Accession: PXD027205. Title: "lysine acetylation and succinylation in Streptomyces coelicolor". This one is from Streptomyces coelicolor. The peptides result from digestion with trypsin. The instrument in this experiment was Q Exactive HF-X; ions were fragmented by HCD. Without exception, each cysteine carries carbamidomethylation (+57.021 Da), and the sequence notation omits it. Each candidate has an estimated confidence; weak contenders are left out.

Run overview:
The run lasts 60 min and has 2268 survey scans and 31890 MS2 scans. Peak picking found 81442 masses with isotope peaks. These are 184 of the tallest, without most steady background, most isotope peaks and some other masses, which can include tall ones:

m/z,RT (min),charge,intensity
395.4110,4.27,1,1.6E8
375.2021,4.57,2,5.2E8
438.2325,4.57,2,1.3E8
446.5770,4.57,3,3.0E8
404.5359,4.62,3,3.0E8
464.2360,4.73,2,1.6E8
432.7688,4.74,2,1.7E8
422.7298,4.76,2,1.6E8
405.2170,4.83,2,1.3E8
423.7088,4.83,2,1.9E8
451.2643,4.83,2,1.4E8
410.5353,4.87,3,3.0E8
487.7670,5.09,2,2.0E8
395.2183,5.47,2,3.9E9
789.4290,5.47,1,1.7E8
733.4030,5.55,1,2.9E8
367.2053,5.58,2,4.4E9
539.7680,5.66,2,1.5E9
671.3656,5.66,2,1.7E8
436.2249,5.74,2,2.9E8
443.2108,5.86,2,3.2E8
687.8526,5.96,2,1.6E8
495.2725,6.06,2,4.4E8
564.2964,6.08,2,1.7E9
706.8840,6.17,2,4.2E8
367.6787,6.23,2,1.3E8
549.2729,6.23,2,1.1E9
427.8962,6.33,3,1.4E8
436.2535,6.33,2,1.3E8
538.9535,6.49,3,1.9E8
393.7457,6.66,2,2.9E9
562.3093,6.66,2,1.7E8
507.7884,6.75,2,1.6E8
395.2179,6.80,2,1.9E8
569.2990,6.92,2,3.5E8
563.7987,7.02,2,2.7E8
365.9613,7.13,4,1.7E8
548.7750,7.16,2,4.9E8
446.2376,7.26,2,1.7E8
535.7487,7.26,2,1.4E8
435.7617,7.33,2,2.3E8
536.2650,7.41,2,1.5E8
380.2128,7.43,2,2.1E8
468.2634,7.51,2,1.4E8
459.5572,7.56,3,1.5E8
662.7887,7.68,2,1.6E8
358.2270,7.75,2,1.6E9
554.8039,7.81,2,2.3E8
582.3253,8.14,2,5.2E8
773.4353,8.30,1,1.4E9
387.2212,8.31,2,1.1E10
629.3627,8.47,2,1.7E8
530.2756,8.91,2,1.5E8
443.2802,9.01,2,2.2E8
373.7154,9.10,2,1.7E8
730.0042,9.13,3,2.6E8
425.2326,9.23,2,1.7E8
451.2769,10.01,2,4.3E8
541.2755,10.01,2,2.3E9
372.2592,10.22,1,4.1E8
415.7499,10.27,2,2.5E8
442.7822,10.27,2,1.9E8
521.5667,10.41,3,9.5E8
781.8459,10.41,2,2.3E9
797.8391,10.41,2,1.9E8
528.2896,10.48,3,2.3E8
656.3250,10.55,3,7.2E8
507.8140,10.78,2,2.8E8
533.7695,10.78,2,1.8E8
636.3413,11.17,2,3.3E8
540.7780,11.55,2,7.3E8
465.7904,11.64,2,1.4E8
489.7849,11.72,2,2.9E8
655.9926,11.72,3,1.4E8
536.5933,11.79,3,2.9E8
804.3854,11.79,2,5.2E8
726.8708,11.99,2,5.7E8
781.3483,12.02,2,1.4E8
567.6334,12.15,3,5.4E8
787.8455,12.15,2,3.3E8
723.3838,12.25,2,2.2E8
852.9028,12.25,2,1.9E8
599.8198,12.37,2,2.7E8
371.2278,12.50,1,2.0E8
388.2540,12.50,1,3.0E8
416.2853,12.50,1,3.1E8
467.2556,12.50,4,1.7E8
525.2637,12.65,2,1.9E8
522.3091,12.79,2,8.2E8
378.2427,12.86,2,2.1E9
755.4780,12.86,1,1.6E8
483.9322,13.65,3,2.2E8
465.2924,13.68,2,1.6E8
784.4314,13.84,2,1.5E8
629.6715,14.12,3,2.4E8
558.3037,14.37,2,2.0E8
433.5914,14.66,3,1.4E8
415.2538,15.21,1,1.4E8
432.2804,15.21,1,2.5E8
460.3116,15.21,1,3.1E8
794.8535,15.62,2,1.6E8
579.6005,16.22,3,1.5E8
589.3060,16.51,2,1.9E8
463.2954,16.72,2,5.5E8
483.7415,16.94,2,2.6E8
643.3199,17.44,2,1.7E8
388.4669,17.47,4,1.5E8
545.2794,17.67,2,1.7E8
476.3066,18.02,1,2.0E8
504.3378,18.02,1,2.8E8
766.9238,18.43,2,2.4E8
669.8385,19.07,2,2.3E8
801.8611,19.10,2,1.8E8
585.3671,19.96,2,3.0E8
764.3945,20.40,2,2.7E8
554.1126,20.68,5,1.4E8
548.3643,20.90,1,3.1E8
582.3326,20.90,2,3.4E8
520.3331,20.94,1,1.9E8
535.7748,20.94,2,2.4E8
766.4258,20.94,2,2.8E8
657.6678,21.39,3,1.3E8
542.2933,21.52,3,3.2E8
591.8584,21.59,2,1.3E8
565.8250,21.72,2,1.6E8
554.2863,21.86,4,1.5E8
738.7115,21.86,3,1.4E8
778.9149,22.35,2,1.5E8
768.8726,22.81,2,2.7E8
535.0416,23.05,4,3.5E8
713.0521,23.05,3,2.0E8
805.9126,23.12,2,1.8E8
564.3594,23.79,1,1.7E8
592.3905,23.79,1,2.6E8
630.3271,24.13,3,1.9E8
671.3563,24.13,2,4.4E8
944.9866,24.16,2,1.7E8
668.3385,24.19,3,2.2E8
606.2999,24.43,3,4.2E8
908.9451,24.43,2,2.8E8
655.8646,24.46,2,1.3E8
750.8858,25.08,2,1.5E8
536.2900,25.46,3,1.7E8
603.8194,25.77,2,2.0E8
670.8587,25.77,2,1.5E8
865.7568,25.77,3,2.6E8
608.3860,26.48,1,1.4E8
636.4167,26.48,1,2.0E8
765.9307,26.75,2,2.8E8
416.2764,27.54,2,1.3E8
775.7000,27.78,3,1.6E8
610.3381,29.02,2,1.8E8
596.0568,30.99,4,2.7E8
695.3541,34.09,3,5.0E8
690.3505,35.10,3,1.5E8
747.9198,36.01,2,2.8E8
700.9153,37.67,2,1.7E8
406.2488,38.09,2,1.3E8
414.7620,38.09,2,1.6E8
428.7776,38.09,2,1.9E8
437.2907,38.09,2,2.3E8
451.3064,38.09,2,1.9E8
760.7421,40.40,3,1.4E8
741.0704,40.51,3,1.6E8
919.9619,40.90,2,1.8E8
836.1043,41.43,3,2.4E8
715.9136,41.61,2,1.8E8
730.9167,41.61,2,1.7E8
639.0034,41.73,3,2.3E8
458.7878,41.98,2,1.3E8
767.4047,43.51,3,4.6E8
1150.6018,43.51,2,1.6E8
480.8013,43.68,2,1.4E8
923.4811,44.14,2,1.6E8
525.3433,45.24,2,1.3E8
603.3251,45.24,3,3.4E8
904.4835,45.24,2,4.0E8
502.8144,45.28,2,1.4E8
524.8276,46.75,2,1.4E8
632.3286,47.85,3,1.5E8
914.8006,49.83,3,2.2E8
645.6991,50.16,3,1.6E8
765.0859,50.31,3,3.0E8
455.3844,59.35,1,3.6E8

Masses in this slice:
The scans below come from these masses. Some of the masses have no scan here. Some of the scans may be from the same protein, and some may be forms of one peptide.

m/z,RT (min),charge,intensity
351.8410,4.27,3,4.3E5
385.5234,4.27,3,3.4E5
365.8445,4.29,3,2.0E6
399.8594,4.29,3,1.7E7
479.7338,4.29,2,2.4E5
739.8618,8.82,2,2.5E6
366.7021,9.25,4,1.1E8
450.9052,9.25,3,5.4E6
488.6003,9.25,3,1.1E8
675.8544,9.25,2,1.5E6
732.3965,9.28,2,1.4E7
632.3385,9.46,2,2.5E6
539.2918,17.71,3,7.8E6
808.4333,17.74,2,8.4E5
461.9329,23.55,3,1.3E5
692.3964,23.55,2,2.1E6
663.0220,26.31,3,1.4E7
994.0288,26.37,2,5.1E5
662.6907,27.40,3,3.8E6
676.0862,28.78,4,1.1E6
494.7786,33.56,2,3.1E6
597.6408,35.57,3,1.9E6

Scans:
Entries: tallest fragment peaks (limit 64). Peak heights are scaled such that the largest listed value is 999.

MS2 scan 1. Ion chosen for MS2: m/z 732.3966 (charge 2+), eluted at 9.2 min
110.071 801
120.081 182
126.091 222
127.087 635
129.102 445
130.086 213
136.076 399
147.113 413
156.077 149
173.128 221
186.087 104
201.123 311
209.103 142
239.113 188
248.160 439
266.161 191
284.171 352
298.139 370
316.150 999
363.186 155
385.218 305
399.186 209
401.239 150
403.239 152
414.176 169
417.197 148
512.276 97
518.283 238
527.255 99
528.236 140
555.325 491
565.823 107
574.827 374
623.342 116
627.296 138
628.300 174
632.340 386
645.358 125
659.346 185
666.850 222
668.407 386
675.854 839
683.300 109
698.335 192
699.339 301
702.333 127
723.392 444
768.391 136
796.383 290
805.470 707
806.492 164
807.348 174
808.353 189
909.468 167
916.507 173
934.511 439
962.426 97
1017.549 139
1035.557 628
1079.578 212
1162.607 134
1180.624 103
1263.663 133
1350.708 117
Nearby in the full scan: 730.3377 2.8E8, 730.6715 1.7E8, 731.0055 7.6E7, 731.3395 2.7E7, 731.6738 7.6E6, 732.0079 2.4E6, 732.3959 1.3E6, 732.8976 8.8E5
What each peak is:
110.071 → imm H
126.091 → imm K(ac)-NH3
129.102 → y1-H2O
130.086 → y1-NH3
147.113 → y1
173.128 → a2
201.123 → b2
239.113 → internal-TH
266.161 → y2-H2O
284.171 → y2
298.139 → b3-H2O
316.150 → b3
385.218 → y3
403.239 → y6 2+
417.197 → internal-SDLT
512.276 → b5-H2O
518.283 → y8 2+
555.325 → y4
565.823 → y9-H2O 2+
574.827 → y9 2+
623.342 → y10-H2O 2+
632.340 → y10 2+
659.346 → b11 2+
666.850 → y11-H2O 2+
668.407 → y5
675.854 → y11 2+
723.392 → p-H2O 2+
768.391 → a7
796.383 → b7
805.470 → y6
909.468 → b8
916.507 → y7-H2O
934.511 → y7
1017.549 → y8-H2O
1035.557 → y8
1079.578 → b9
1162.607 → b10-H2O
1180.624 → b10
1263.663 → y10
1350.708 → y11
Proposed peptide: ISDLTEHLK(+42.01)THK [99%]
Protein: Small ribosomal subunit protein uS15 (rpsO, O86655)

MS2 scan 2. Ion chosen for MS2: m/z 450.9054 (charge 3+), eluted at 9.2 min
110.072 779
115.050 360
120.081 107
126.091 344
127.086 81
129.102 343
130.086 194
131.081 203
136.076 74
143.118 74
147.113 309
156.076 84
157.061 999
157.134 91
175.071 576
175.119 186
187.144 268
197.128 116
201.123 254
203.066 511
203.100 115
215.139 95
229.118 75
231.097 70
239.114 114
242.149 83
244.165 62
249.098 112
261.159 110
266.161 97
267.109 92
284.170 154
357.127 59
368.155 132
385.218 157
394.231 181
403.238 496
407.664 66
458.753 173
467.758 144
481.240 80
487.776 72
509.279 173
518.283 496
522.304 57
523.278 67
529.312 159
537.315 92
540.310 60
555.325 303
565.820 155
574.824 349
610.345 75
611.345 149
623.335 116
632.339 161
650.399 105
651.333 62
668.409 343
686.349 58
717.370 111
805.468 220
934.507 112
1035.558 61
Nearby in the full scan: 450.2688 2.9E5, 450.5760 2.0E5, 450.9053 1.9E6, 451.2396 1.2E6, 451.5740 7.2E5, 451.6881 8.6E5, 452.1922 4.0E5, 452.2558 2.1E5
Relative to scan 1, this peptide measures about 113.08 Da lighter. The two peak together, so the shorter may have broken off the longer in the ion source. The peaks in common include that scan's y5, y6, y6 2+, y7, y8, y8 2+, y9 2+ and y10 2+. Shifted by that mass: that scan's b3 to 203.066 (b2 here).
What each peak is:
110.072 → imm H
126.091 → imm K(ac)-NH3
129.102 → y1-H2O
130.086 → y1-NH3
143.118 → imm K(ac)
147.113 → y1
175.071 → a2
187.144 → internal-LT-CO
197.128 → internal-LT-H2O
201.123 → internal-DL-CO
203.066 → b2
203.100 → internal-TE-CO
215.139 → internal-LT
229.118 → internal-DL
231.097 → internal-TE
239.114 → internal-TH
249.098 → internal-EH-H2O
266.161 → y2-H2O
267.109 → internal-EH
284.170 → y2
368.155 → internal-TEH
385.218 → y3
394.231 → y6-H2O 2+
403.238 → y6 2+
458.753 → y7-H2O 2+
467.758 → y7 2+
481.240 → internal-LTEH
509.279 → y8-H2O 2+
518.283 → y8 2+
522.304 → internal-HLK(+42.01)T
537.315 → y4-H2O
555.325 → y4
565.820 → y9-H2O 2+
574.824 → y9 2+
623.335 → y10-H2O 2+
632.339 → y10 2+
650.399 → y5-H2O
668.409 → y5
805.468 → y6
934.507 → y7
1035.558 → y8
Proposed peptide: SDLTEHLK(+42.01)THK [99%]
Protein: Small ribosomal subunit protein uS15 (rpsO, O86655)

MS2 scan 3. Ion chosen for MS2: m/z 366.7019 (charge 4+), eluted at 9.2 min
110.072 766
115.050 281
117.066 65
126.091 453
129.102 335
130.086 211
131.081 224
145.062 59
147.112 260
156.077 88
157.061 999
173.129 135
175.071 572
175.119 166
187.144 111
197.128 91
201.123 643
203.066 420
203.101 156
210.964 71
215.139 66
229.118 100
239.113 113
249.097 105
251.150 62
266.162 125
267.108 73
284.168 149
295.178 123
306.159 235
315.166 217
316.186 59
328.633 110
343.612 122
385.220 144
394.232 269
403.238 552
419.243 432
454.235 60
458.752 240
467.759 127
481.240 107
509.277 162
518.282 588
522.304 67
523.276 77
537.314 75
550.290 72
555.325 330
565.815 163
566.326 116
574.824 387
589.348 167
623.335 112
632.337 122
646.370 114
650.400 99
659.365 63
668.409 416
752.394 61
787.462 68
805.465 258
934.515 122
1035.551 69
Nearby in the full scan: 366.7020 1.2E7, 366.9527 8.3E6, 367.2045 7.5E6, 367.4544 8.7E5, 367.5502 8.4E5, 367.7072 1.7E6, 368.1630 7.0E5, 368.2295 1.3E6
Same neutral mass as scan 1, at another charge and at about the same time. Shared peaks include that scan's y5, y6, y6 2+, y7, y8, y8 2+, y9 2+ and y10 2+.
What each peak is:
110.072 → imm H
126.091 → imm K(ac)-NH3
129.102 → y1-H2O
130.086 → y1-NH3
147.112 → y1
173.129 → a2
175.071 → internal-SD-CO
187.144 → internal-LT-CO
197.128 → internal-LT-H2O
201.123 → b2
203.066 → internal-SD
215.139 → internal-LT
229.118 → internal-DL
239.113 → internal-TH
249.097 → internal-EH-H2O
251.150 → internal-HL
266.162 → y2-H2O
267.108 → internal-EH
284.168 → y2
385.220 → y3
394.232 → y6-H2O 2+
403.238 → y6 2+
458.752 → y7-H2O 2+
467.759 → y7 2+
481.240 → internal-LTEH
509.277 → y8-H2O 2+
518.282 → y8 2+
522.304 → internal-HLK(+42.01)T
537.314 → y4-H2O
555.325 → y4
565.815 → y9-H2O 2+
574.824 → y9 2+
623.335 → y10-H2O 2+
632.337 → y10 2+
650.400 → y5-H2O
668.409 → y5
787.462 → y6-H2O
805.465 → y6
934.515 → y7
1035.551 → y8
Proposed peptide: ISDLTEHLK(+42.01)THK [99%]
Protein: Small ribosomal subunit protein uS15 (rpsO, O86655)

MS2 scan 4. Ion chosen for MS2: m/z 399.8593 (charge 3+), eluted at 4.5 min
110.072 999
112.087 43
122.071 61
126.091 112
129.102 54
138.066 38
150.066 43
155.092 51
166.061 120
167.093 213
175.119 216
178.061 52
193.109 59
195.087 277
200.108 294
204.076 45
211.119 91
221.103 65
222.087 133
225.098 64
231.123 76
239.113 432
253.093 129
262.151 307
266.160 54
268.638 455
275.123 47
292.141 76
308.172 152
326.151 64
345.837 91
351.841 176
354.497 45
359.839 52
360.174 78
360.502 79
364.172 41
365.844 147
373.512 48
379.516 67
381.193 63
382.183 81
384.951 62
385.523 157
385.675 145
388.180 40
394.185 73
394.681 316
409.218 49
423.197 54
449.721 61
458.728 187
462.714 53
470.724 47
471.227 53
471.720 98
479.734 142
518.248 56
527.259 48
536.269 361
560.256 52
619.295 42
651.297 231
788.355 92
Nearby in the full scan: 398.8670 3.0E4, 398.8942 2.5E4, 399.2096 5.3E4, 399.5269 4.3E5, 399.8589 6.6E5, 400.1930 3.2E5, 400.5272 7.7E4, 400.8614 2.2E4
What each peak is:
110.072 → imm H
112.087 → imm R-NH3
126.091 → imm K(ac)-NH3
175.119 → y1
200.108 → y3 2+
211.119 → a2
221.103 → b2-H2O
225.098 → internal-HS
239.113 → b2
253.093 → internal-HD
262.151 → y2
268.638 → y4 2+
275.123 → internal-HH
308.172 → internal-HK(+42.01)
326.151 → y5 2+
365.844 → y8 3+
382.183 → y3-NH3
385.675 → y6-H2O 2+
394.681 → y6 2+
409.218 → b3
423.197 → internal-K(+42.01)HD
470.724 → y7-H2O 2+
471.227 → y7-H2O 2+ isotope
479.734 → y7 2+
536.269 → y4
560.256 → internal-HK(+42.01)HD
651.297 → y5
788.355 → y6
Proposed peptide: THK(+42.01)HDHHSR via the M+1 peak [90%]
Protein: Small ribosomal subunit protein uS15 (rpsO, O86655)

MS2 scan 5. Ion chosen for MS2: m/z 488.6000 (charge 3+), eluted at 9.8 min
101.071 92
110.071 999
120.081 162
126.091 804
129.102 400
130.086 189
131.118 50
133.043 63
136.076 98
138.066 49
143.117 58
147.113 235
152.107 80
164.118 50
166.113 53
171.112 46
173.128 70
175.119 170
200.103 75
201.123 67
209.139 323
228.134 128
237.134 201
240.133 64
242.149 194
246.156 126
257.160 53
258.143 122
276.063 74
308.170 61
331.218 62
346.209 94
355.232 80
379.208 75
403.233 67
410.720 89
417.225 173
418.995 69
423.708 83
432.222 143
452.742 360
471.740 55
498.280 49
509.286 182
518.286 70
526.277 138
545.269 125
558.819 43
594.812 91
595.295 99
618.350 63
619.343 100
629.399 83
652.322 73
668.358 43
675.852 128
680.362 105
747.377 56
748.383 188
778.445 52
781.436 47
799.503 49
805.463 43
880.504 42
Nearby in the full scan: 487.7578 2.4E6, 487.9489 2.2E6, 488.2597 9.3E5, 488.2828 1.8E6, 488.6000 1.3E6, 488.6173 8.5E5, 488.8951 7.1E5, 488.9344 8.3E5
Same neutral mass as scan 3, at another charge. Shared peaks include scan 3's b2, y1, y6, y6 2+ and y8 2+.
What each peak is:
110.071 → imm H
126.091 → imm K(ac)-NH3
129.102 → y1-H2O
130.086 → y1-NH3
143.117 → imm K(ac)
147.113 → y1
173.128 → a2
201.123 → b2
403.233 → y6 2+
509.286 → y8-H2O 2+
518.286 → y8 2+
675.852 → y11 2+
805.463 → y6
Proposed peptide: ISDLTEHLK(+42.01)THK [90%]
Protein: Small ribosomal subunit protein uS15 (rpsO, O86655)

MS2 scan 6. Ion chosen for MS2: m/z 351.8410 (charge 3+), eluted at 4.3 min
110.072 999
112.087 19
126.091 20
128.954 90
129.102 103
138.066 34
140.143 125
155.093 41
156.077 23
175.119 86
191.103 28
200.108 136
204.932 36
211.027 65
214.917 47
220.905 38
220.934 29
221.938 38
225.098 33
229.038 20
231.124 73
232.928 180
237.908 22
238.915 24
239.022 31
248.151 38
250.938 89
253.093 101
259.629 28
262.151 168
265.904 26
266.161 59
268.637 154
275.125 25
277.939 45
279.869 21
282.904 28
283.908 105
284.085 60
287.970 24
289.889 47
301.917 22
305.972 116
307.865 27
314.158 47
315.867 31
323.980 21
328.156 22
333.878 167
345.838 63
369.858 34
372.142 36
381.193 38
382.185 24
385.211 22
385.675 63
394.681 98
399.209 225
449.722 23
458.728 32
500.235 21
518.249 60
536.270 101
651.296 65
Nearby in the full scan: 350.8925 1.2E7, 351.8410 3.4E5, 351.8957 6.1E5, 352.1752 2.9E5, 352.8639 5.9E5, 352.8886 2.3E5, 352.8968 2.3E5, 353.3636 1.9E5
What each peak is:
110.072 → imm H
112.087 → imm R-NH3
175.119 → y1
191.103 → y3-H2O 2+
200.108 → y3 2+
225.098 → internal-HS
248.151 → b2-H2O
253.093 → internal-HD
259.629 → b4 2+
262.151 → y2
266.161 → b2
268.637 → y4 2+
275.125 → internal-HH
328.156 → b5 2+
345.838 → p-H2O 3+
382.185 → y3-NH3
385.211 → b3-H2O
385.675 → y6-H2O 2+
394.681 → y6 2+
399.209 → y3
449.722 → y7-H2O 2+
458.728 → y7 2+
500.235 → b4-H2O
518.249 → b4
536.270 → y4
651.296 → y5
Proposed peptide: HKHDHHSR [99%]
Protein: Small ribosomal subunit protein uS15 (rpsO, O86655)

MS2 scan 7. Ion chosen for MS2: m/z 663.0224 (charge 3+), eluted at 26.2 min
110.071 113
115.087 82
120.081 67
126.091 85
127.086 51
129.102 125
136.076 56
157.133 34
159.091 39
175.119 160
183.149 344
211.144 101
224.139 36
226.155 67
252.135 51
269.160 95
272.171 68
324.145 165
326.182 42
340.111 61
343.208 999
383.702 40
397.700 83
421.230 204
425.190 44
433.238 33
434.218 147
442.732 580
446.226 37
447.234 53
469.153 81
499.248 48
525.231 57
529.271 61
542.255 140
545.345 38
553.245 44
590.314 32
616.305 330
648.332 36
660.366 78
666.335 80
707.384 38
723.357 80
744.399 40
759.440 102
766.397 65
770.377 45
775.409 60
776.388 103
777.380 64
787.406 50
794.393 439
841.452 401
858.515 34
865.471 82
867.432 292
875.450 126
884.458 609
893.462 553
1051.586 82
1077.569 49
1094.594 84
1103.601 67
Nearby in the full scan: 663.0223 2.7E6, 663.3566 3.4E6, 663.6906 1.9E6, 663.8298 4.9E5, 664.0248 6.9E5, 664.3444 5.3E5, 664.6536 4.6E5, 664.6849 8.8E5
What each peak is:
110.071 → imm H
159.091 → imm W
175.119 → y1
183.149 → internal-PI-CO
211.144 → internal-PI
269.160 → internal-PK(+43.01)
324.145 → b2
326.182 → y3-NH3
343.208 → y3
397.700 → b7 2+
425.190 → b3
434.218 → y8-NH3 2+
442.732 → y8 2+
447.234 → b8 2+
529.271 → y5
542.255 → internal-PK(+43.01)SAD
616.305 → y6
666.335 → b5
723.357 → b6
766.397 → a7
770.377 → y7-NH3
776.388 → b7-H2O
787.406 → y7
794.393 → b7
865.471 → a8
867.432 → y8-NH3
875.450 → b8-H2O
884.458 → y8
893.462 → b8
1077.569 → y10-NH3
1094.594 → y10
1103.601 → b10
Proposed peptide: WHTQLGAVPIPK(+43.01)SADPAR [90%]
Protein: Oxidoreductase (SCO7356, Q9KYM9)

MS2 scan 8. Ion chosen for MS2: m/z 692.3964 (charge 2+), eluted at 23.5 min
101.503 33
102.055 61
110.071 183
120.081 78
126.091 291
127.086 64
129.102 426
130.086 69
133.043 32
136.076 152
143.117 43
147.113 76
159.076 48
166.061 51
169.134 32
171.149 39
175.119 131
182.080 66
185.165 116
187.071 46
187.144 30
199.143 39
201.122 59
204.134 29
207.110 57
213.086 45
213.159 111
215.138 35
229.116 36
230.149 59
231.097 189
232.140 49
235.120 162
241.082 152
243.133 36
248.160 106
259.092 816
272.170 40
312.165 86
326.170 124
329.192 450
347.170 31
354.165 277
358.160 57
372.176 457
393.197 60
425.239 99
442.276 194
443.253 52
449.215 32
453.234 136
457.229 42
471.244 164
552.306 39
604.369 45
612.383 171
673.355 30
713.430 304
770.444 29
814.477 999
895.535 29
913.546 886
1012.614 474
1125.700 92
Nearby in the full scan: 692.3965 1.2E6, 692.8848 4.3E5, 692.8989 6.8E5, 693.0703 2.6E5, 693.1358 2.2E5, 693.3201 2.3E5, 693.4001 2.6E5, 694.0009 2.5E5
What each peak is:
102.055 → a1
126.091 → imm K(ac)-NH3
143.117 → imm K(ac)
171.149 → internal-VV-CO
175.119 → y1
185.165 → internal-IV-CO
199.143 → internal-VV
201.122 → internal-VT
213.159 → internal-IV
215.138 → internal-EI-CO
231.097 → a2
232.140 → y2
241.082 → b2-H2O
243.133 → internal-EI
259.092 → b2
312.165 → y3-NH3
329.192 → y3
354.165 → b3-H2O
372.176 → b3
442.276 → y4
453.234 → b4-H2O
471.244 → b4
552.306 → b5-H2O
612.383 → y5
713.430 → y6
814.477 → y7
895.535 → y8-H2O
913.546 → y8
1012.614 → y9
1125.700 → y10
Proposed peptide: EEIVVTTK(+42.01)LPGR [99%]
Protein: Oxidoreductase (SCO7356, Q9KYM9)

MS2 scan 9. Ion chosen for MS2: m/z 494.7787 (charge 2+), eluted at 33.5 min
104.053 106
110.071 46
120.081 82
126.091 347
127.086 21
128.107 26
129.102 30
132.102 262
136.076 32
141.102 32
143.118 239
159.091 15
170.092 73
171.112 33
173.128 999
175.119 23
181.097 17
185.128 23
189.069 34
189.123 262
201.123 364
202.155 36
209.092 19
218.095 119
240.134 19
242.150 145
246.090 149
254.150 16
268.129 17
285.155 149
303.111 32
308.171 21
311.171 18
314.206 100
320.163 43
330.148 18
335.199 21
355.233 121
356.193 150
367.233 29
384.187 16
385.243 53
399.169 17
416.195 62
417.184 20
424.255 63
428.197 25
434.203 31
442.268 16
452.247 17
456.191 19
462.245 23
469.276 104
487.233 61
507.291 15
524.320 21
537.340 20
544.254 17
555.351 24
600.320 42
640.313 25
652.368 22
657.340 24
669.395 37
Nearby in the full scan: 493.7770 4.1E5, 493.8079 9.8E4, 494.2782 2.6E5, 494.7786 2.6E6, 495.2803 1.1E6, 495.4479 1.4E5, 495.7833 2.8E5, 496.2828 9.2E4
What each peak is:
104.053 → imm M
126.091 → imm K(ac)-NH3
132.102 → y1
143.118 → imm K(ac)
171.112 → y2-H2O
173.128 → a2
185.128 → internal-IA
189.069 → internal-MG
189.123 → y2
201.123 → b2
218.095 → internal-NM-CO
242.150 → internal-AK(+42.01)
246.090 → internal-NM
285.155 → internal-K(+42.01)N
303.111 → internal-NMG
314.206 → b3
320.163 → y3
335.199 → b6 2+
355.233 → internal-IAK(+42.01)
356.193 → internal-AK(+42.01)N
367.233 → b4-H2O
385.243 → b4
416.195 → y4-H2O
417.184 → y4-NH3
434.203 → y4
469.276 → internal-IAK(+42.01)N
487.233 → internal-AK(+42.01)NM
537.340 → b5-H2O
555.351 → b5
652.368 → b6-NH3
669.395 → b6
Proposed peptide: SIIAK(+42.01)NMGL [99%]
Protein: Acyl-CoA dehydrogenase (acdH2, Q9L079)

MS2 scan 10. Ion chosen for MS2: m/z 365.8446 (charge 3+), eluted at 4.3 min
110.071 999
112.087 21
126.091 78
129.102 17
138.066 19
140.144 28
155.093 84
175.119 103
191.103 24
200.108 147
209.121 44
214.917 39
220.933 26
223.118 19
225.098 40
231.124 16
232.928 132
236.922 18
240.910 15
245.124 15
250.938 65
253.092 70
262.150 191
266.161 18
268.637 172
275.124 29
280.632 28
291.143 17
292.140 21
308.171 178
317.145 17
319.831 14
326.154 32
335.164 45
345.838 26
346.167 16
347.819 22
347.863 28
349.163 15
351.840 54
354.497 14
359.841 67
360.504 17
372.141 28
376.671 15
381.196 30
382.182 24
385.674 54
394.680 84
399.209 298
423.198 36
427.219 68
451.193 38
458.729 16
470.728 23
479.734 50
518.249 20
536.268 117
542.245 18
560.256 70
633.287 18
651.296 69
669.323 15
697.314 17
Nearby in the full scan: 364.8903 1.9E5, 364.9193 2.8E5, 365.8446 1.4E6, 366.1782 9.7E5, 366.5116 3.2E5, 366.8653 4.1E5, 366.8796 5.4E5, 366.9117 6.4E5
Compared with scan 6, the neutral mass is about 42.01 Da heavier. Shared peaks include scan 6's y1, y2, y3, y3 2+, y4, y4 2+, y5 and y6 2+. Moved by the same mass, divided by the ion's charge: scan 6's b2 to 308.171, b4 to 560.256, b4 2+ to 280.632, b5 2+ to 349.163, y7 2+ to 479.734.
What each peak is:
110.071 → imm H
112.087 → imm R-NH3
126.091 → imm K(ac)-NH3
175.119 → y1
191.103 → y3-H2O 2+
200.108 → y3 2+
223.118 → b3 2+
225.098 → internal-HS
245.124 → y2-NH3
253.092 → internal-HD
262.150 → y2
268.637 → y4 2+
275.124 → internal-HH
280.632 → b4 2+
291.143 → b2-NH3
308.171 → b2
317.145 → y5-H2O 2+
326.154 → y5 2+
349.163 → b5 2+
359.841 → p-H2O 3+
381.196 → y3-H2O
382.182 → y3-NH3
385.674 → y6-H2O 2+
394.680 → y6 2+
399.209 → y3
423.198 → internal-K(+42.01)HD
427.219 → b3-H2O
470.728 → y7-H2O 2+
479.734 → y7 2+
536.268 → y4
542.245 → b4-H2O
560.256 → b4
633.287 → y5-H2O
651.296 → y5
669.323 → a5
697.314 → b5
Proposed peptide: HK(+42.01)HDHHSR [99%]
Protein: Small ribosomal subunit protein uS15 (rpsO, O86655)

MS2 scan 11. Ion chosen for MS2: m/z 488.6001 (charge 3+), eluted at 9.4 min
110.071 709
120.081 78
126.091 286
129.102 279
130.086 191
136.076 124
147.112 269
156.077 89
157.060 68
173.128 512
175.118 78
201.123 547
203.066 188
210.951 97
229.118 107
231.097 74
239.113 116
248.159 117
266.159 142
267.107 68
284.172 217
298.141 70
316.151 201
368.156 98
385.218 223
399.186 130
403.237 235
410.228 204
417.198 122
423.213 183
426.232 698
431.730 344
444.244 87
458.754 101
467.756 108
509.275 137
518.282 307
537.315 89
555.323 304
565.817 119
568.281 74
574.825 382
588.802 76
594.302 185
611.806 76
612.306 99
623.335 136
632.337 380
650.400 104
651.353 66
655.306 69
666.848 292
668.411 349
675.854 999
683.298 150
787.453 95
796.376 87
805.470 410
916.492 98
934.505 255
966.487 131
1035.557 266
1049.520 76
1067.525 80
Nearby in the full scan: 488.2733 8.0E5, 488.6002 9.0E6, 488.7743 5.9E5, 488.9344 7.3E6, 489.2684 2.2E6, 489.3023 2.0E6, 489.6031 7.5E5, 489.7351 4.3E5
Same neutral mass as scan 3, at another charge and at about the same time. Shared peaks include scan 3's y6, y6 2+, y7, y7 2+, y8, y8 2+, y9 2+ and y10 2+.
What each peak is:
110.071 → imm H
126.091 → imm K(ac)-NH3
129.102 → y1-H2O
130.086 → y1-NH3
147.112 → y1
173.128 → a2
201.123 → b2
203.066 → internal-SD
229.118 → internal-DL
231.097 → internal-TE
239.113 → internal-TH
266.159 → y2-H2O
267.107 → internal-EH
284.172 → y2
298.141 → b3-H2O
316.151 → b3
368.156 → internal-TEH
385.218 → y3
403.237 → y6 2+
417.198 → internal-SDLT
458.754 → y7-H2O 2+
467.756 → y7 2+
509.275 → y8-H2O 2+
518.282 → y8 2+
537.315 → y4-H2O
555.323 → y4
565.817 → y9-H2O 2+
574.825 → y9 2+
623.335 → y10-H2O 2+
632.337 → y10 2+
650.400 → y5-H2O
666.848 → y11-H2O 2+
668.411 → y5
675.854 → y11 2+
787.453 → y6-H2O
796.376 → b7
805.470 → y6
916.492 → y7-H2O
934.505 → y7
1035.557 → y8
Proposed peptide: ISDLTEHLK(+42.01)THK [99%]
Protein: Small ribosomal subunit protein uS15 (rpsO, O86655)

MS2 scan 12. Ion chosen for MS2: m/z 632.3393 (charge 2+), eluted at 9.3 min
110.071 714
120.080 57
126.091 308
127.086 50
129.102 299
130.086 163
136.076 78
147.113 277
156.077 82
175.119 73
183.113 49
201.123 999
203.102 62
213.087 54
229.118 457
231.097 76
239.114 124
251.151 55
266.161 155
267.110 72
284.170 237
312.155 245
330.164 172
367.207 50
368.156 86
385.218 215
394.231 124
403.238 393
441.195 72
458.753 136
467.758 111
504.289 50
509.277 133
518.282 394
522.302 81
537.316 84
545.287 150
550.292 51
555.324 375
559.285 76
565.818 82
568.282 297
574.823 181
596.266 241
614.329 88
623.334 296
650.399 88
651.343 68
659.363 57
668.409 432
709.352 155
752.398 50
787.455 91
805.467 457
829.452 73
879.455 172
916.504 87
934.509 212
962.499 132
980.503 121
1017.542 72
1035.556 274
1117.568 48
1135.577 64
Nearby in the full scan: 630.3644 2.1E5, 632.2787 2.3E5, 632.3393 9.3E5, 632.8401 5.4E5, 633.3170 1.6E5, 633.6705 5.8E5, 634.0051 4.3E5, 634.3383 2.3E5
Relative to scan 2, the neutral mass is about 87.03 Da lighter. The peaks in common include scan 2's y5, y6, y6 2+, y7, y7 2+, y8, y8 2+ and y9 2+.
What each peak is:
110.071 → imm H
126.091 → imm K(ac)-NH3
129.102 → y1-H2O
130.086 → y1-NH3
147.113 → y1
201.123 → a2
203.102 → internal-TE-CO
213.087 → internal-TE-H2O
229.118 → b2
231.097 → internal-TE
239.114 → internal-TH
251.151 → internal-HL
266.161 → y2-H2O
267.110 → internal-EH
284.170 → y2
312.155 → b3-H2O
330.164 → b3
367.207 → y3-H2O
368.156 → internal-TEH
385.218 → y3
394.231 → y6-H2O 2+
403.238 → y6 2+
441.195 → b4-H2O
458.753 → y7-H2O 2+
467.758 → y7 2+
509.277 → y8-H2O 2+
518.282 → y8 2+
522.302 → internal-HLK(+42.01)T
537.316 → y4-H2O
555.324 → y4
559.285 → b9 2+
565.818 → y9-H2O 2+
574.823 → y9 2+
596.266 → b5
623.334 → p-H2O 2+
650.399 → y5-H2O
668.409 → y5
709.352 → b6
787.455 → y6-H2O
805.467 → y6
879.455 → b7
916.504 → y7-H2O
934.509 → y7
962.499 → b8-H2O
980.503 → b8
1017.542 → y8-H2O
1035.556 → y8
1117.568 → b9
Proposed peptide: DLTEHLK(+42.01)THK [99%]
Protein: Small ribosomal subunit protein uS15 (rpsO, O86655)

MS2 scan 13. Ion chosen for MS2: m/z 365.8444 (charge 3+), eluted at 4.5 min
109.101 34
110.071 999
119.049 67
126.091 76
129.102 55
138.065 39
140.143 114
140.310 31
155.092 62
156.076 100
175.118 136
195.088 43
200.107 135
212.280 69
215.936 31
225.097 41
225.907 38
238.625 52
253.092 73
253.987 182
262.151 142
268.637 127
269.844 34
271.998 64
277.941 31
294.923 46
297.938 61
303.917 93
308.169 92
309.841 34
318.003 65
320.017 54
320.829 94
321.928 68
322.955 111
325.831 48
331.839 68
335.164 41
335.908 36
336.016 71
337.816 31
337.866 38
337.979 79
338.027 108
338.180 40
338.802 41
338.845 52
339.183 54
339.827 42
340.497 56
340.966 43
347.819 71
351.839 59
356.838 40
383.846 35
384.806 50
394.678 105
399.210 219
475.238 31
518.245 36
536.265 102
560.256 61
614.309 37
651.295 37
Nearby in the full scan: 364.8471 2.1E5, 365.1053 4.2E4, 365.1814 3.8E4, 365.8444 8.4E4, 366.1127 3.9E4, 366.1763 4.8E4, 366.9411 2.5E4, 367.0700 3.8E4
Same precursor as scan 10 and at about the same time. Recurring here: scan 10's y1, y2, y3, y3 2+, y4, y4 2+, y5 and y6 2+.
What each peak is:
110.071 → imm H
126.091 → imm K(ac)-NH3
175.118 → y1
200.107 → y3 2+
225.097 → internal-HS
253.092 → internal-HD
262.151 → y2
268.637 → y4 2+
308.169 → b2
394.678 → y6 2+
399.210 → y3
536.265 → y4
560.256 → b4
651.295 → y5
Proposed peptide: HK(+42.01)HDHHSR [99%]
Protein: Small ribosomal subunit protein uS15 (rpsO, O86655)

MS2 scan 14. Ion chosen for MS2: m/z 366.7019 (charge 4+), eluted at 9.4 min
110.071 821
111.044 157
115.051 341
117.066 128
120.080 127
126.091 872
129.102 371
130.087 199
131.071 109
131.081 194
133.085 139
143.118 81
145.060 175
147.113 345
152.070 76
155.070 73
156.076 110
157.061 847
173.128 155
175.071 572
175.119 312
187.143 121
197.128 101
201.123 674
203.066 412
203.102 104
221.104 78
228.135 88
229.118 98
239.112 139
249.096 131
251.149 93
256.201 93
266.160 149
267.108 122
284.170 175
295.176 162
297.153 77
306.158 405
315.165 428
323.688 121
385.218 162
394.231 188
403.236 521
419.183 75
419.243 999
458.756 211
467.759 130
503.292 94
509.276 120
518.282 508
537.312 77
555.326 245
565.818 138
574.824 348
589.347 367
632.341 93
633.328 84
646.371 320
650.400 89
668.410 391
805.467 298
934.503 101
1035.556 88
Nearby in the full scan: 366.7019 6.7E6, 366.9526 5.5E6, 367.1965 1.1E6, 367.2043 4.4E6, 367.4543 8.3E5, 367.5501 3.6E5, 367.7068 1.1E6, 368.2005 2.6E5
Same precursor as scan 3 and at about the same time. Shared peaks include that scan's y6, y6 2+, y7, y7 2+, y8, y8 2+, y9 2+ and y10 2+.
What each peak is:
110.071 → imm H
126.091 → imm K(ac)-NH3
129.102 → y1-H2O
130.087 → y1-NH3
143.118 → imm K(ac)
147.113 → y1
173.128 → a2
201.123 → b2
266.160 → y2-H2O
284.170 → y2
385.218 → y3
394.231 → y6-H2O 2+
403.236 → y6 2+
458.756 → y7-H2O 2+
467.759 → y7 2+
509.276 → y8-H2O 2+
518.282 → y8 2+
537.312 → y4-H2O
555.326 → y4
565.818 → y9-H2O 2+
574.824 → y9 2+
632.341 → y10 2+
650.400 → y5-H2O
668.410 → y5
805.467 → y6
934.503 → y7
1035.556 → y8
Proposed peptide: ISDLTEHLK(+42.01)THK [99%]
Protein: Small ribosomal subunit protein uS15 (rpsO, O86655)

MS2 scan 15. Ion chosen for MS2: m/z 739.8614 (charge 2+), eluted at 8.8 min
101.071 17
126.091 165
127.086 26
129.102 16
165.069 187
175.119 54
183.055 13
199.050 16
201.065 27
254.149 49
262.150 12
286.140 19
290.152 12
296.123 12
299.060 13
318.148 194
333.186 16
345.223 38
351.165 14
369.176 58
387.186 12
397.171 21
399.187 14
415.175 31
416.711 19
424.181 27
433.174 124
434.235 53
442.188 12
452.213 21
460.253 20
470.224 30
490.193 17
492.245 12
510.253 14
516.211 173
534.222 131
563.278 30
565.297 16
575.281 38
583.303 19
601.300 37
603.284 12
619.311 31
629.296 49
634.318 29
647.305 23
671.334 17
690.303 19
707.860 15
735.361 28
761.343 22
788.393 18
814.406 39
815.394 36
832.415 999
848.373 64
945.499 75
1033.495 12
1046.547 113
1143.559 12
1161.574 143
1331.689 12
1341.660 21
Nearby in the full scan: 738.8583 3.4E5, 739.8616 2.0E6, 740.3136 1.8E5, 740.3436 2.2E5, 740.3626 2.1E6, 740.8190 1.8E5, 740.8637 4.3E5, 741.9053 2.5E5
What each peak is:
126.091 → imm K(ac)-NH3
175.119 → y1
254.149 → b2-CH4SO
262.150 → y2
286.140 → internal-K(+42.01)D
290.152 → a2
318.148 → b2
333.186 → y3
369.176 → b3-CH4SO
387.186 → internal-K(+42.01)DT
399.187 → internal-PTAE
416.711 → y8 2+
433.174 → b3
434.235 → y4
470.224 → b4-CH4SO
516.211 → b4-H2O
534.222 → b4
563.278 → y5
619.311 → a5
629.296 → b5-H2O
634.318 → y6
647.305 → b5
707.860 → p-CH4SO 2+
735.361 → y7
814.406 → y8-H2O
815.394 → y8-NH3
832.415 → y8
945.499 → y9
1046.547 → y10
1143.559 → y11-H2O
1161.574 → y11
1331.689 → y12
Proposed peptide: M(+15.99)K(+42.01)DTIPTAETASR [99%]
Protein: Diacetylchitobiose uptake system permease protein NgcF (ngcF, O50500)

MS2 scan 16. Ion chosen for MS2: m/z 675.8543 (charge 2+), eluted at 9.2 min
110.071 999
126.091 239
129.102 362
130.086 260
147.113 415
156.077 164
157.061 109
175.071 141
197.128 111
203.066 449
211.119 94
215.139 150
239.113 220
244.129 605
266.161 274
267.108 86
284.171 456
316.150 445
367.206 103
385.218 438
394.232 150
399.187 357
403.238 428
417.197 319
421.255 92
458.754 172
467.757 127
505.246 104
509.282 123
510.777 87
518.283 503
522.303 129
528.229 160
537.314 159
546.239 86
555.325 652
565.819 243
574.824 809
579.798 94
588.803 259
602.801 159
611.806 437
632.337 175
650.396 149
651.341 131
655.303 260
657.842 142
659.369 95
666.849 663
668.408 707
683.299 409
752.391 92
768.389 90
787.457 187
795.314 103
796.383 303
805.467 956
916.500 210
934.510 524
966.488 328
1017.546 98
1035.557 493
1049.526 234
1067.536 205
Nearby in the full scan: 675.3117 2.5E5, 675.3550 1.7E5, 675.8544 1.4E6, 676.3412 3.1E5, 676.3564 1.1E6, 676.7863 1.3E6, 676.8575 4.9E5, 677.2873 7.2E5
Same neutral mass as scan 2, at another charge and at about the same time. Shared peaks include scan 2's y6, y6 2+, y7, y7 2+, y8, y8 2+, y9 2+ and y10 2+.
What each peak is:
110.071 → imm H
126.091 → imm K(ac)-NH3
129.102 → y1-H2O
130.086 → y1-NH3
147.113 → y1
175.071 → a2
197.128 → internal-LT-H2O
203.066 → b2
211.119 → internal-TH-CO
215.139 → internal-LT
239.113 → internal-TH
266.161 → y2-H2O
267.108 → internal-EH
284.171 → y2
316.150 → b3
367.206 → y3-H2O
385.218 → y3
394.232 → y6-H2O 2+
399.187 → b4-H2O
403.238 → y6 2+
417.197 → b4
421.255 → internal-HLK(+42.01)
458.754 → y7-H2O 2+
467.757 → y7 2+
509.282 → y8-H2O 2+
518.283 → y8 2+
522.303 → internal-HLK(+42.01)T
528.229 → b5-H2O
537.314 → y4-H2O
546.239 → b5
555.325 → y4
565.819 → y9-H2O 2+
574.824 → y9 2+
602.801 → b10 2+
632.337 → y10 2+
650.396 → y5-H2O
655.303 → a6
666.849 → p-H2O 2+
668.408 → y5
683.299 → b6
768.389 → a7
787.457 → y6-H2O
796.383 → b7
805.467 → y6
916.500 → y7-H2O
934.510 → y7
966.488 → b8
1017.546 → y8-H2O
1035.557 → y8
1049.526 → b9-H2O
1067.536 → b9
Proposed peptide: SDLTEHLK(+42.01)THK [99%]
Protein: Small ribosomal subunit protein uS15 (rpsO, O86655)

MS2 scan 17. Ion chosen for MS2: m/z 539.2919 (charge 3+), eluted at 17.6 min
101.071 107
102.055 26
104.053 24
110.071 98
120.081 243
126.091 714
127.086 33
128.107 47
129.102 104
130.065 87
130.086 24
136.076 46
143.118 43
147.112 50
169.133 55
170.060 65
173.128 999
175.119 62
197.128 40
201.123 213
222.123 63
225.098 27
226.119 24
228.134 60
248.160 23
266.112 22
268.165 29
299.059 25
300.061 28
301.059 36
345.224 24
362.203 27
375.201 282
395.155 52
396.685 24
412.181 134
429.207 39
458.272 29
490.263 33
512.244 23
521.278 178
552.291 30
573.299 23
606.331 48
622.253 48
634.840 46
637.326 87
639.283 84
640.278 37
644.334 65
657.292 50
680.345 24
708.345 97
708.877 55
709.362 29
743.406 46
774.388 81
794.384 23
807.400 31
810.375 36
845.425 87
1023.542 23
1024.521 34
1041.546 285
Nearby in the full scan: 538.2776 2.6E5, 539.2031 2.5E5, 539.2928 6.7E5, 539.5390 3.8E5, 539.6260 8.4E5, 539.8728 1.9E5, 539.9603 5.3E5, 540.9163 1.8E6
What each peak is:
101.071 → imm Q
110.071 → imm H
120.081 → imm F
126.091 → imm K(ac)-NH3
129.102 → y1-H2O
130.086 → y1-NH3
143.118 → imm K(ac)
147.112 → y1
169.133 → internal-PV-CO
173.128 → a2
197.128 → internal-PV
201.123 → b2
228.134 → internal-GK(+42.01)
248.160 → y2
268.165 → internal-K(+42.01)P
362.203 → y3
375.201 → internal-FGK(+42.01)
490.263 → y4
521.278 → y9 2+
552.291 → internal-PVAHF
606.331 → y10 2+
634.840 → y11 2+
637.326 → y5
774.388 → y6
845.425 → y7
1023.542 → y9-H2O
1024.521 → y9-NH3
1041.546 → y9
Proposed peptide: TVFGK(+42.01)PVAHFQNTK [99%]
Protein: Acyl-CoA dehydrogenase (acdH2, Q9L079)

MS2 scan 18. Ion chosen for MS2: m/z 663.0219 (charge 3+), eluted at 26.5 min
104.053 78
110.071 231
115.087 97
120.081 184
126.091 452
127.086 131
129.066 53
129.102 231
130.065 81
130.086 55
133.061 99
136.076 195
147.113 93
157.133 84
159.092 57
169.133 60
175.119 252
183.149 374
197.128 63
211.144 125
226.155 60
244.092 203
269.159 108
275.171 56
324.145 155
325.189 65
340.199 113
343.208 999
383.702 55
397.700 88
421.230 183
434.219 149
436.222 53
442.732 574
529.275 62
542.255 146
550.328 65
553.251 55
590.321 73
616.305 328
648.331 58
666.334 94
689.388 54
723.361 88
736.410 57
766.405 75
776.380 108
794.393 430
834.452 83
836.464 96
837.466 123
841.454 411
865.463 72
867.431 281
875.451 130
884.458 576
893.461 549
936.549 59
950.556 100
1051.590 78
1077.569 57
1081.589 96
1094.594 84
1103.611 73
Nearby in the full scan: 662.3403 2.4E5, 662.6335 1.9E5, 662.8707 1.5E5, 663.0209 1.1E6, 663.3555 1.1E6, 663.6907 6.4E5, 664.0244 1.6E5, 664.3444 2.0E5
The same precursor as scan 7 and at about the same time. Shared peaks include scan 7's b8, y1, y3, y5, y6, y8, y8 2+ and y10.
What each peak is:
110.071 → imm H
129.066 → internal-GA
159.092 → imm W
169.133 → internal-VP-CO
175.119 → y1
183.149 → internal-PI-CO
197.128 → internal-VP
211.144 → internal-PI
269.159 → internal-PK(+43.01)
324.145 → b2
325.189 → internal-GAVP
343.208 → y3
397.700 → b7 2+
434.219 → y8-NH3 2+
442.732 → y8 2+
529.275 → y5
542.255 → internal-PK(+43.01)SAD
553.251 → b4
616.305 → y6
648.331 → b5-H2O
666.334 → b5
723.361 → b6
776.380 → b7-H2O
794.393 → b7
865.463 → a8
867.431 → y8-NH3
875.451 → b8-H2O
884.458 → y8
893.461 → b8
1077.569 → y10-NH3
1094.594 → y10
Proposed peptide: WHTQLGAVPIPK(+43.01)SADPAR [90%]
Protein: Oxidoreductase (SCO7356, Q9KYM9)

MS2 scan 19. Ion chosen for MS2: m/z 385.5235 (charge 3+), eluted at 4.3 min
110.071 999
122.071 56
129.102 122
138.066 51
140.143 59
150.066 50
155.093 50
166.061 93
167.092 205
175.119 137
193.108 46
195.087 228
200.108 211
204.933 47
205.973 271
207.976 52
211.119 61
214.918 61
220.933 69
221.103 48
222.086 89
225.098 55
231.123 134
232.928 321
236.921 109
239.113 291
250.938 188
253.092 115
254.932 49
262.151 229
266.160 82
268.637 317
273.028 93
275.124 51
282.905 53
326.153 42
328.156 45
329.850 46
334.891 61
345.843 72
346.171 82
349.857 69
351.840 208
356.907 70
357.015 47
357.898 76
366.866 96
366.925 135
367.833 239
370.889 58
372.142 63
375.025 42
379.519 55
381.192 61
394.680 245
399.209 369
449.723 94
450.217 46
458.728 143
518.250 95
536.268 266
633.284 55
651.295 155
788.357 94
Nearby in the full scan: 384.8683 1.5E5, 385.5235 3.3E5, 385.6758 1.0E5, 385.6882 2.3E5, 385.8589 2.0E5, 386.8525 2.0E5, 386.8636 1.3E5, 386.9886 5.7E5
Against scan 6, the neutral mass is about 101.05 Da heavier. The two peak together, so the shorter may have broken off the longer in the ion source. Shared peaks include scan 6's y2, y3, y3 2+, y4, y4 2+, y5, y6 2+ and y7 2+.
What each peak is:
110.071 → imm H
175.119 → y1
200.108 → y3 2+
211.119 → a2
221.103 → b2-H2O
225.098 → internal-HS
239.113 → b2
253.092 → internal-HD
262.151 → y2
266.160 → internal-HK
268.637 → y4 2+
275.124 → internal-HH
326.153 → y5 2+
351.840 → y8 3+
379.519 → p-H2O 3+
394.680 → y6 2+
399.209 → y3
449.723 → y7-H2O 2+
450.217 → y7-NH3 2+
458.728 → y7 2+
518.250 → internal-HKHD
536.268 → y4
633.284 → y5-H2O
651.295 → y5
788.357 → y6
Proposed peptide: THKHDHHSR [99%]
Protein: Small ribosomal subunit protein uS15 (rpsO, O86655)

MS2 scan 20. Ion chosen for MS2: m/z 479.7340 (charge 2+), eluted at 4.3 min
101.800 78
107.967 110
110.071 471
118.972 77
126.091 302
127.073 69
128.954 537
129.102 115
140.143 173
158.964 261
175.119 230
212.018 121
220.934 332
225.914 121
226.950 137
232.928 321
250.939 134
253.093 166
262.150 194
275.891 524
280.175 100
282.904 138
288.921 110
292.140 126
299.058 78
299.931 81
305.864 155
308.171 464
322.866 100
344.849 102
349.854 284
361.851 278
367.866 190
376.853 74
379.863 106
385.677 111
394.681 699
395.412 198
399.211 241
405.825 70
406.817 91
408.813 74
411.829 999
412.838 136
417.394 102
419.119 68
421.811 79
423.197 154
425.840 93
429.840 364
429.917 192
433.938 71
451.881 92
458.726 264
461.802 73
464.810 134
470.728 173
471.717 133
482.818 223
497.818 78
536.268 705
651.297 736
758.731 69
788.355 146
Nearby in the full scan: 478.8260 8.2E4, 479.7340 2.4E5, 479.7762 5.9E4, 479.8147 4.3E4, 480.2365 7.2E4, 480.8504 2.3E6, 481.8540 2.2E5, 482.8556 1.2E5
Relative to scan 13, the neutral mass is about 137.06 Da lighter. The two peak together, so the shorter may have broken off the longer in the ion source. The peaks in common include scan 13's y1, y2, y3, y4, y5 and y6 2+. Shifted by that mass: that scan's b4 to 423.197 (b3 here).
What each peak is:
110.071 → imm H
126.091 → imm K(ac)-NH3
175.119 → y1
262.150 → y2
280.175 → a2
308.171 → b2
385.677 → y6-H2O 2+
394.681 → y6 2+
399.211 → y3
423.197 → b3
470.728 → p-H2O 2+
536.268 → y4
651.297 → y5
788.355 → y6
Proposed peptide: K(+42.01)HDHHSR [99%]
Protein: Small ribosomal subunit protein uS15 (rpsO, O86655)

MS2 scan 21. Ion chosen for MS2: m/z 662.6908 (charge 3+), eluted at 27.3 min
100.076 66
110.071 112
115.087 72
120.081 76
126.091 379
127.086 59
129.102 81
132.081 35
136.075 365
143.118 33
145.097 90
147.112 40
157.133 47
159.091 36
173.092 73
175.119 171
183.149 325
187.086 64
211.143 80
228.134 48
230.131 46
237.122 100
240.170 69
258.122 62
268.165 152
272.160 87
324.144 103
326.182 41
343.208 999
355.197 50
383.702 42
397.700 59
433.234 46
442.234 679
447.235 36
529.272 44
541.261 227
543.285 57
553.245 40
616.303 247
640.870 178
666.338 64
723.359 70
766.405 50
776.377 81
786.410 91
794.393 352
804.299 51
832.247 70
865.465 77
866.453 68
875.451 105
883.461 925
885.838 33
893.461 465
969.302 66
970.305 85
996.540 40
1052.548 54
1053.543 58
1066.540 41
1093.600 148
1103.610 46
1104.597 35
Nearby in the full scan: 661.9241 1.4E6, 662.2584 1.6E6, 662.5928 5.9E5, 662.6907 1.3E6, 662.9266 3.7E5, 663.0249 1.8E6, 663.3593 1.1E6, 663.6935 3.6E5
Against scan 18, the neutral mass is about 0.99 Da lighter. Recurring here: scan 18's b6, b7, b7 2+, b8, y1, y3, y5 and y6. Shifted by that mass, divided by the ion's charge: scan 18's y8 to 883.461, y8 2+ to 442.234, y10 to 1093.600.
What each peak is:
110.071 → imm H
126.091 → imm K(ac)-NH3
143.118 → imm K(ac)
159.091 → imm W
175.119 → y1
183.149 → internal-PI-CO
211.143 → internal-PI
228.134 → internal-GAV
240.170 → internal-PK(+42.01)-CO
268.165 → internal-PK(+42.01)
324.144 → b2
326.182 → y3-NH3
343.208 → y3
355.197 → internal-PK(+42.01)S
397.700 → b7 2+
442.234 → y8 2+
447.235 → b8 2+
529.272 → y5
541.261 → internal-PK(+42.01)SAD
616.303 → y6
666.338 → b5
723.359 → b6
776.377 → b7-H2O
786.410 → y7
794.393 → b7
865.465 → a8
875.451 → b8-H2O
883.461 → y8
893.461 → b8
996.540 → y9
1093.600 → y10
Proposed peptide: WHTQLGAVPIPK(+42.01)SADPAR [99%]
Protein: Oxidoreductase (SCO7356, Q9KYM9)

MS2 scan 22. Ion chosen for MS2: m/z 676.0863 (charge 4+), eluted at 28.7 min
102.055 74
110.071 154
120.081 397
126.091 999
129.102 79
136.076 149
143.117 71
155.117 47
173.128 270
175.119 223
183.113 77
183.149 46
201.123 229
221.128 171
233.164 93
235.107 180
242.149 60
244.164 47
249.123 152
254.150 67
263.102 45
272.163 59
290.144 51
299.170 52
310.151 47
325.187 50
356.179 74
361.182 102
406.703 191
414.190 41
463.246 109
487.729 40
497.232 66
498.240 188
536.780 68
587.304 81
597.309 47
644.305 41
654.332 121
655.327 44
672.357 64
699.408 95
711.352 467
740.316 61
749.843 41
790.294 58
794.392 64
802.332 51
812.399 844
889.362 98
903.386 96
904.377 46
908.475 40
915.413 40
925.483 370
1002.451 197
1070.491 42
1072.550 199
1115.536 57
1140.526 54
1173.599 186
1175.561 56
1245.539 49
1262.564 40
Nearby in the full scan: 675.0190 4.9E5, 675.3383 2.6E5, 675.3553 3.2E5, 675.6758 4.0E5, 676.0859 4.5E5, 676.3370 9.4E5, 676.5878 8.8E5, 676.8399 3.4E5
What each peak is:
102.055 → imm E
110.071 → imm H
120.081 → imm F
126.091 → imm K(ac)-NH3
136.076 → imm Y
143.117 → imm K(ac)
173.128 → a2
175.119 → y1
183.113 → b2-H2O
201.123 → b2
221.128 → internal-TF-CO
242.149 → internal-AK(+42.01)
249.123 → internal-TF
290.144 → y2
299.170 → internal-GAK(+42.01)
356.179 → y7 2+
361.182 → y3
406.703 → y8 2+
463.246 → y9 2+
498.240 → y4
536.780 → y10 2+
587.304 → y11 2+
597.309 → y5
654.332 → y6
672.357 → y12 2+
711.352 → y7
740.316 → b7
794.392 → y8-H2O
812.399 → y8
903.386 → b8
925.483 → y9
1002.451 → b9
1072.550 → y10
1115.536 → b10
1173.599 → y11
Proposed peptide: LSEDGTHYVLN(+0.98)GAK(+42.01)TFITGGVHADR [90%]
Protein: Acyl-CoA dehydrogenase (acdH2, Q9L079)

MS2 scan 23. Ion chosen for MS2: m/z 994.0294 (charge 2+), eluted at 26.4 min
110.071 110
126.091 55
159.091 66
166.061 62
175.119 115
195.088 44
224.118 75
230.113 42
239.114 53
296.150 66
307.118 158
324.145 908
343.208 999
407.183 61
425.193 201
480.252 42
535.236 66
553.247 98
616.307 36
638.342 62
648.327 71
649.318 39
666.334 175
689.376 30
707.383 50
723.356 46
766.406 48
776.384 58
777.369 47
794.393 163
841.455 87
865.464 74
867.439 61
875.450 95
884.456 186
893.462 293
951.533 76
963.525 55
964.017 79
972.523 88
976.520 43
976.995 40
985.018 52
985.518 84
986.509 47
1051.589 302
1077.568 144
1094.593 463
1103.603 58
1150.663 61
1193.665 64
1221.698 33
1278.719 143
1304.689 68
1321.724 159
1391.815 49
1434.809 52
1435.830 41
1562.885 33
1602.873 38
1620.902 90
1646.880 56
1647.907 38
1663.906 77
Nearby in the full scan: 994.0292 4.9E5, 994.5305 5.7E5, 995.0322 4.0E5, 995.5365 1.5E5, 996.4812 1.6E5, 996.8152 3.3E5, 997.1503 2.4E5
The same neutral mass as scan 18, in a different charge state and at about the same time. Recurring here: that scan's b6, b7, b8, y1, y3, y6, y8 and y10.
What each peak is:
110.071 → imm H
159.091 → imm W
175.119 → y1
230.113 → internal-TQ
239.114 → internal-HT
296.150 → a2
324.145 → b2
343.208 → y3
407.183 → b3-H2O
425.193 → b3
535.236 → b4-H2O
553.247 → b4
616.307 → y6
638.342 → a5
648.327 → b5-H2O
666.334 → b5
723.356 → b6
776.384 → b7-H2O
777.369 → b7-NH3
794.393 → b7
865.464 → a8
867.439 → y8-NH3
875.450 → b8-H2O
884.456 → y8
893.462 → b8
985.018 → p-H2O 2+
985.518 → p-NH3 2+
1077.568 → y10-NH3
1094.593 → y10
1103.603 → b10
1193.665 → y11
1304.689 → y13-NH3
1321.724 → y13
1434.809 → y14
1646.880 → y16-NH3
1663.906 → y16
Proposed peptide: WHTQLGAVPIPK(+43.01)SADPAR [90%]
Protein: Oxidoreductase (SCO7356, Q9KYM9)

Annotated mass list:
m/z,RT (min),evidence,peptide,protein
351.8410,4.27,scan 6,HKHDHHSR,rpsO
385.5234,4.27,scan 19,THKHDHHSR,rpsO
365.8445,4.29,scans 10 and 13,HK(+42.01)HDHHSR,rpsO
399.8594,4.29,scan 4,THK(+42.01)HDHHSR via the M+1 peak,rpsO
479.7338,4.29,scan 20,K(+42.01)HDHHSR,rpsO
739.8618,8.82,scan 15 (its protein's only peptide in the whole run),M(+15.99)K(+42.01)DTIPTAETASR,ngcF (rests on one peptide)
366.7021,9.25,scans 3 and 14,ISDLTEHLK(+42.01)THK,rpsO
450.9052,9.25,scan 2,SDLTEHLK(+42.01)THK,rpsO
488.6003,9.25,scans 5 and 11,ISDLTEHLK(+42.01)THK,rpsO
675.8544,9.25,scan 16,SDLTEHLK(+42.01)THK,rpsO
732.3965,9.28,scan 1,ISDLTEHLK(+42.01)THK,rpsO
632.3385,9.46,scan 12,DLTEHLK(+42.01)THK,rpsO
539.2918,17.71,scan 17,TVFGK(+42.01)PVAHFQNTK,acdH2
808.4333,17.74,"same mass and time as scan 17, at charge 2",TVFGK(+42.01)PVAHFQNTK,acdH2
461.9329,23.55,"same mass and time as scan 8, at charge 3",EEIVVTTK(+42.01)LPGR,Oxidoreductase (Q9KYM9)
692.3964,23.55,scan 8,EEIVVTTK(+42.01)LPGR,Oxidoreductase (Q9KYM9)
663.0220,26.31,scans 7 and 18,WHTQLGAVPIPK(+43.01)SADPAR,Oxidoreductase (Q9KYM9)
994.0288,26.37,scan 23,WHTQLGAVPIPK(+43.01)SADPAR,Oxidoreductase (Q9KYM9)
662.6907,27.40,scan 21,WHTQLGAVPIPK(+42.01)SADPAR,Oxidoreductase (Q9KYM9)
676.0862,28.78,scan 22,LSEDGTHYVLN(+0.98)GAK(+42.01)TFITGGVHADR,acdH2
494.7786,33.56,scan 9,SIIAK(+42.01)NMGL,acdH2
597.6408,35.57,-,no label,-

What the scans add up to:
- Scans 1, 2, 3, 4, 5, 6, 10, 11, 12, 13, 14, 16, 19 and 20: 6 peptides of Small ribosomal subunit protein uS15 (rpsO, O86655). These scans cover residues 36-53 of its 95 residues.
- Scans 7, 8, 18, 21 and 23: 2 peptides of Oxidoreductase (SCO7356, Q9KYM9). These scans cover residues 69-80 and 221-238 of its 276 residues.
- Scans 9, 17 and 22: 3 peptides of Acyl-CoA dehydrogenase (acdH2, Q9L079). These scans cover residues 144-168, 275-288 and 377-385 of its 385 residues.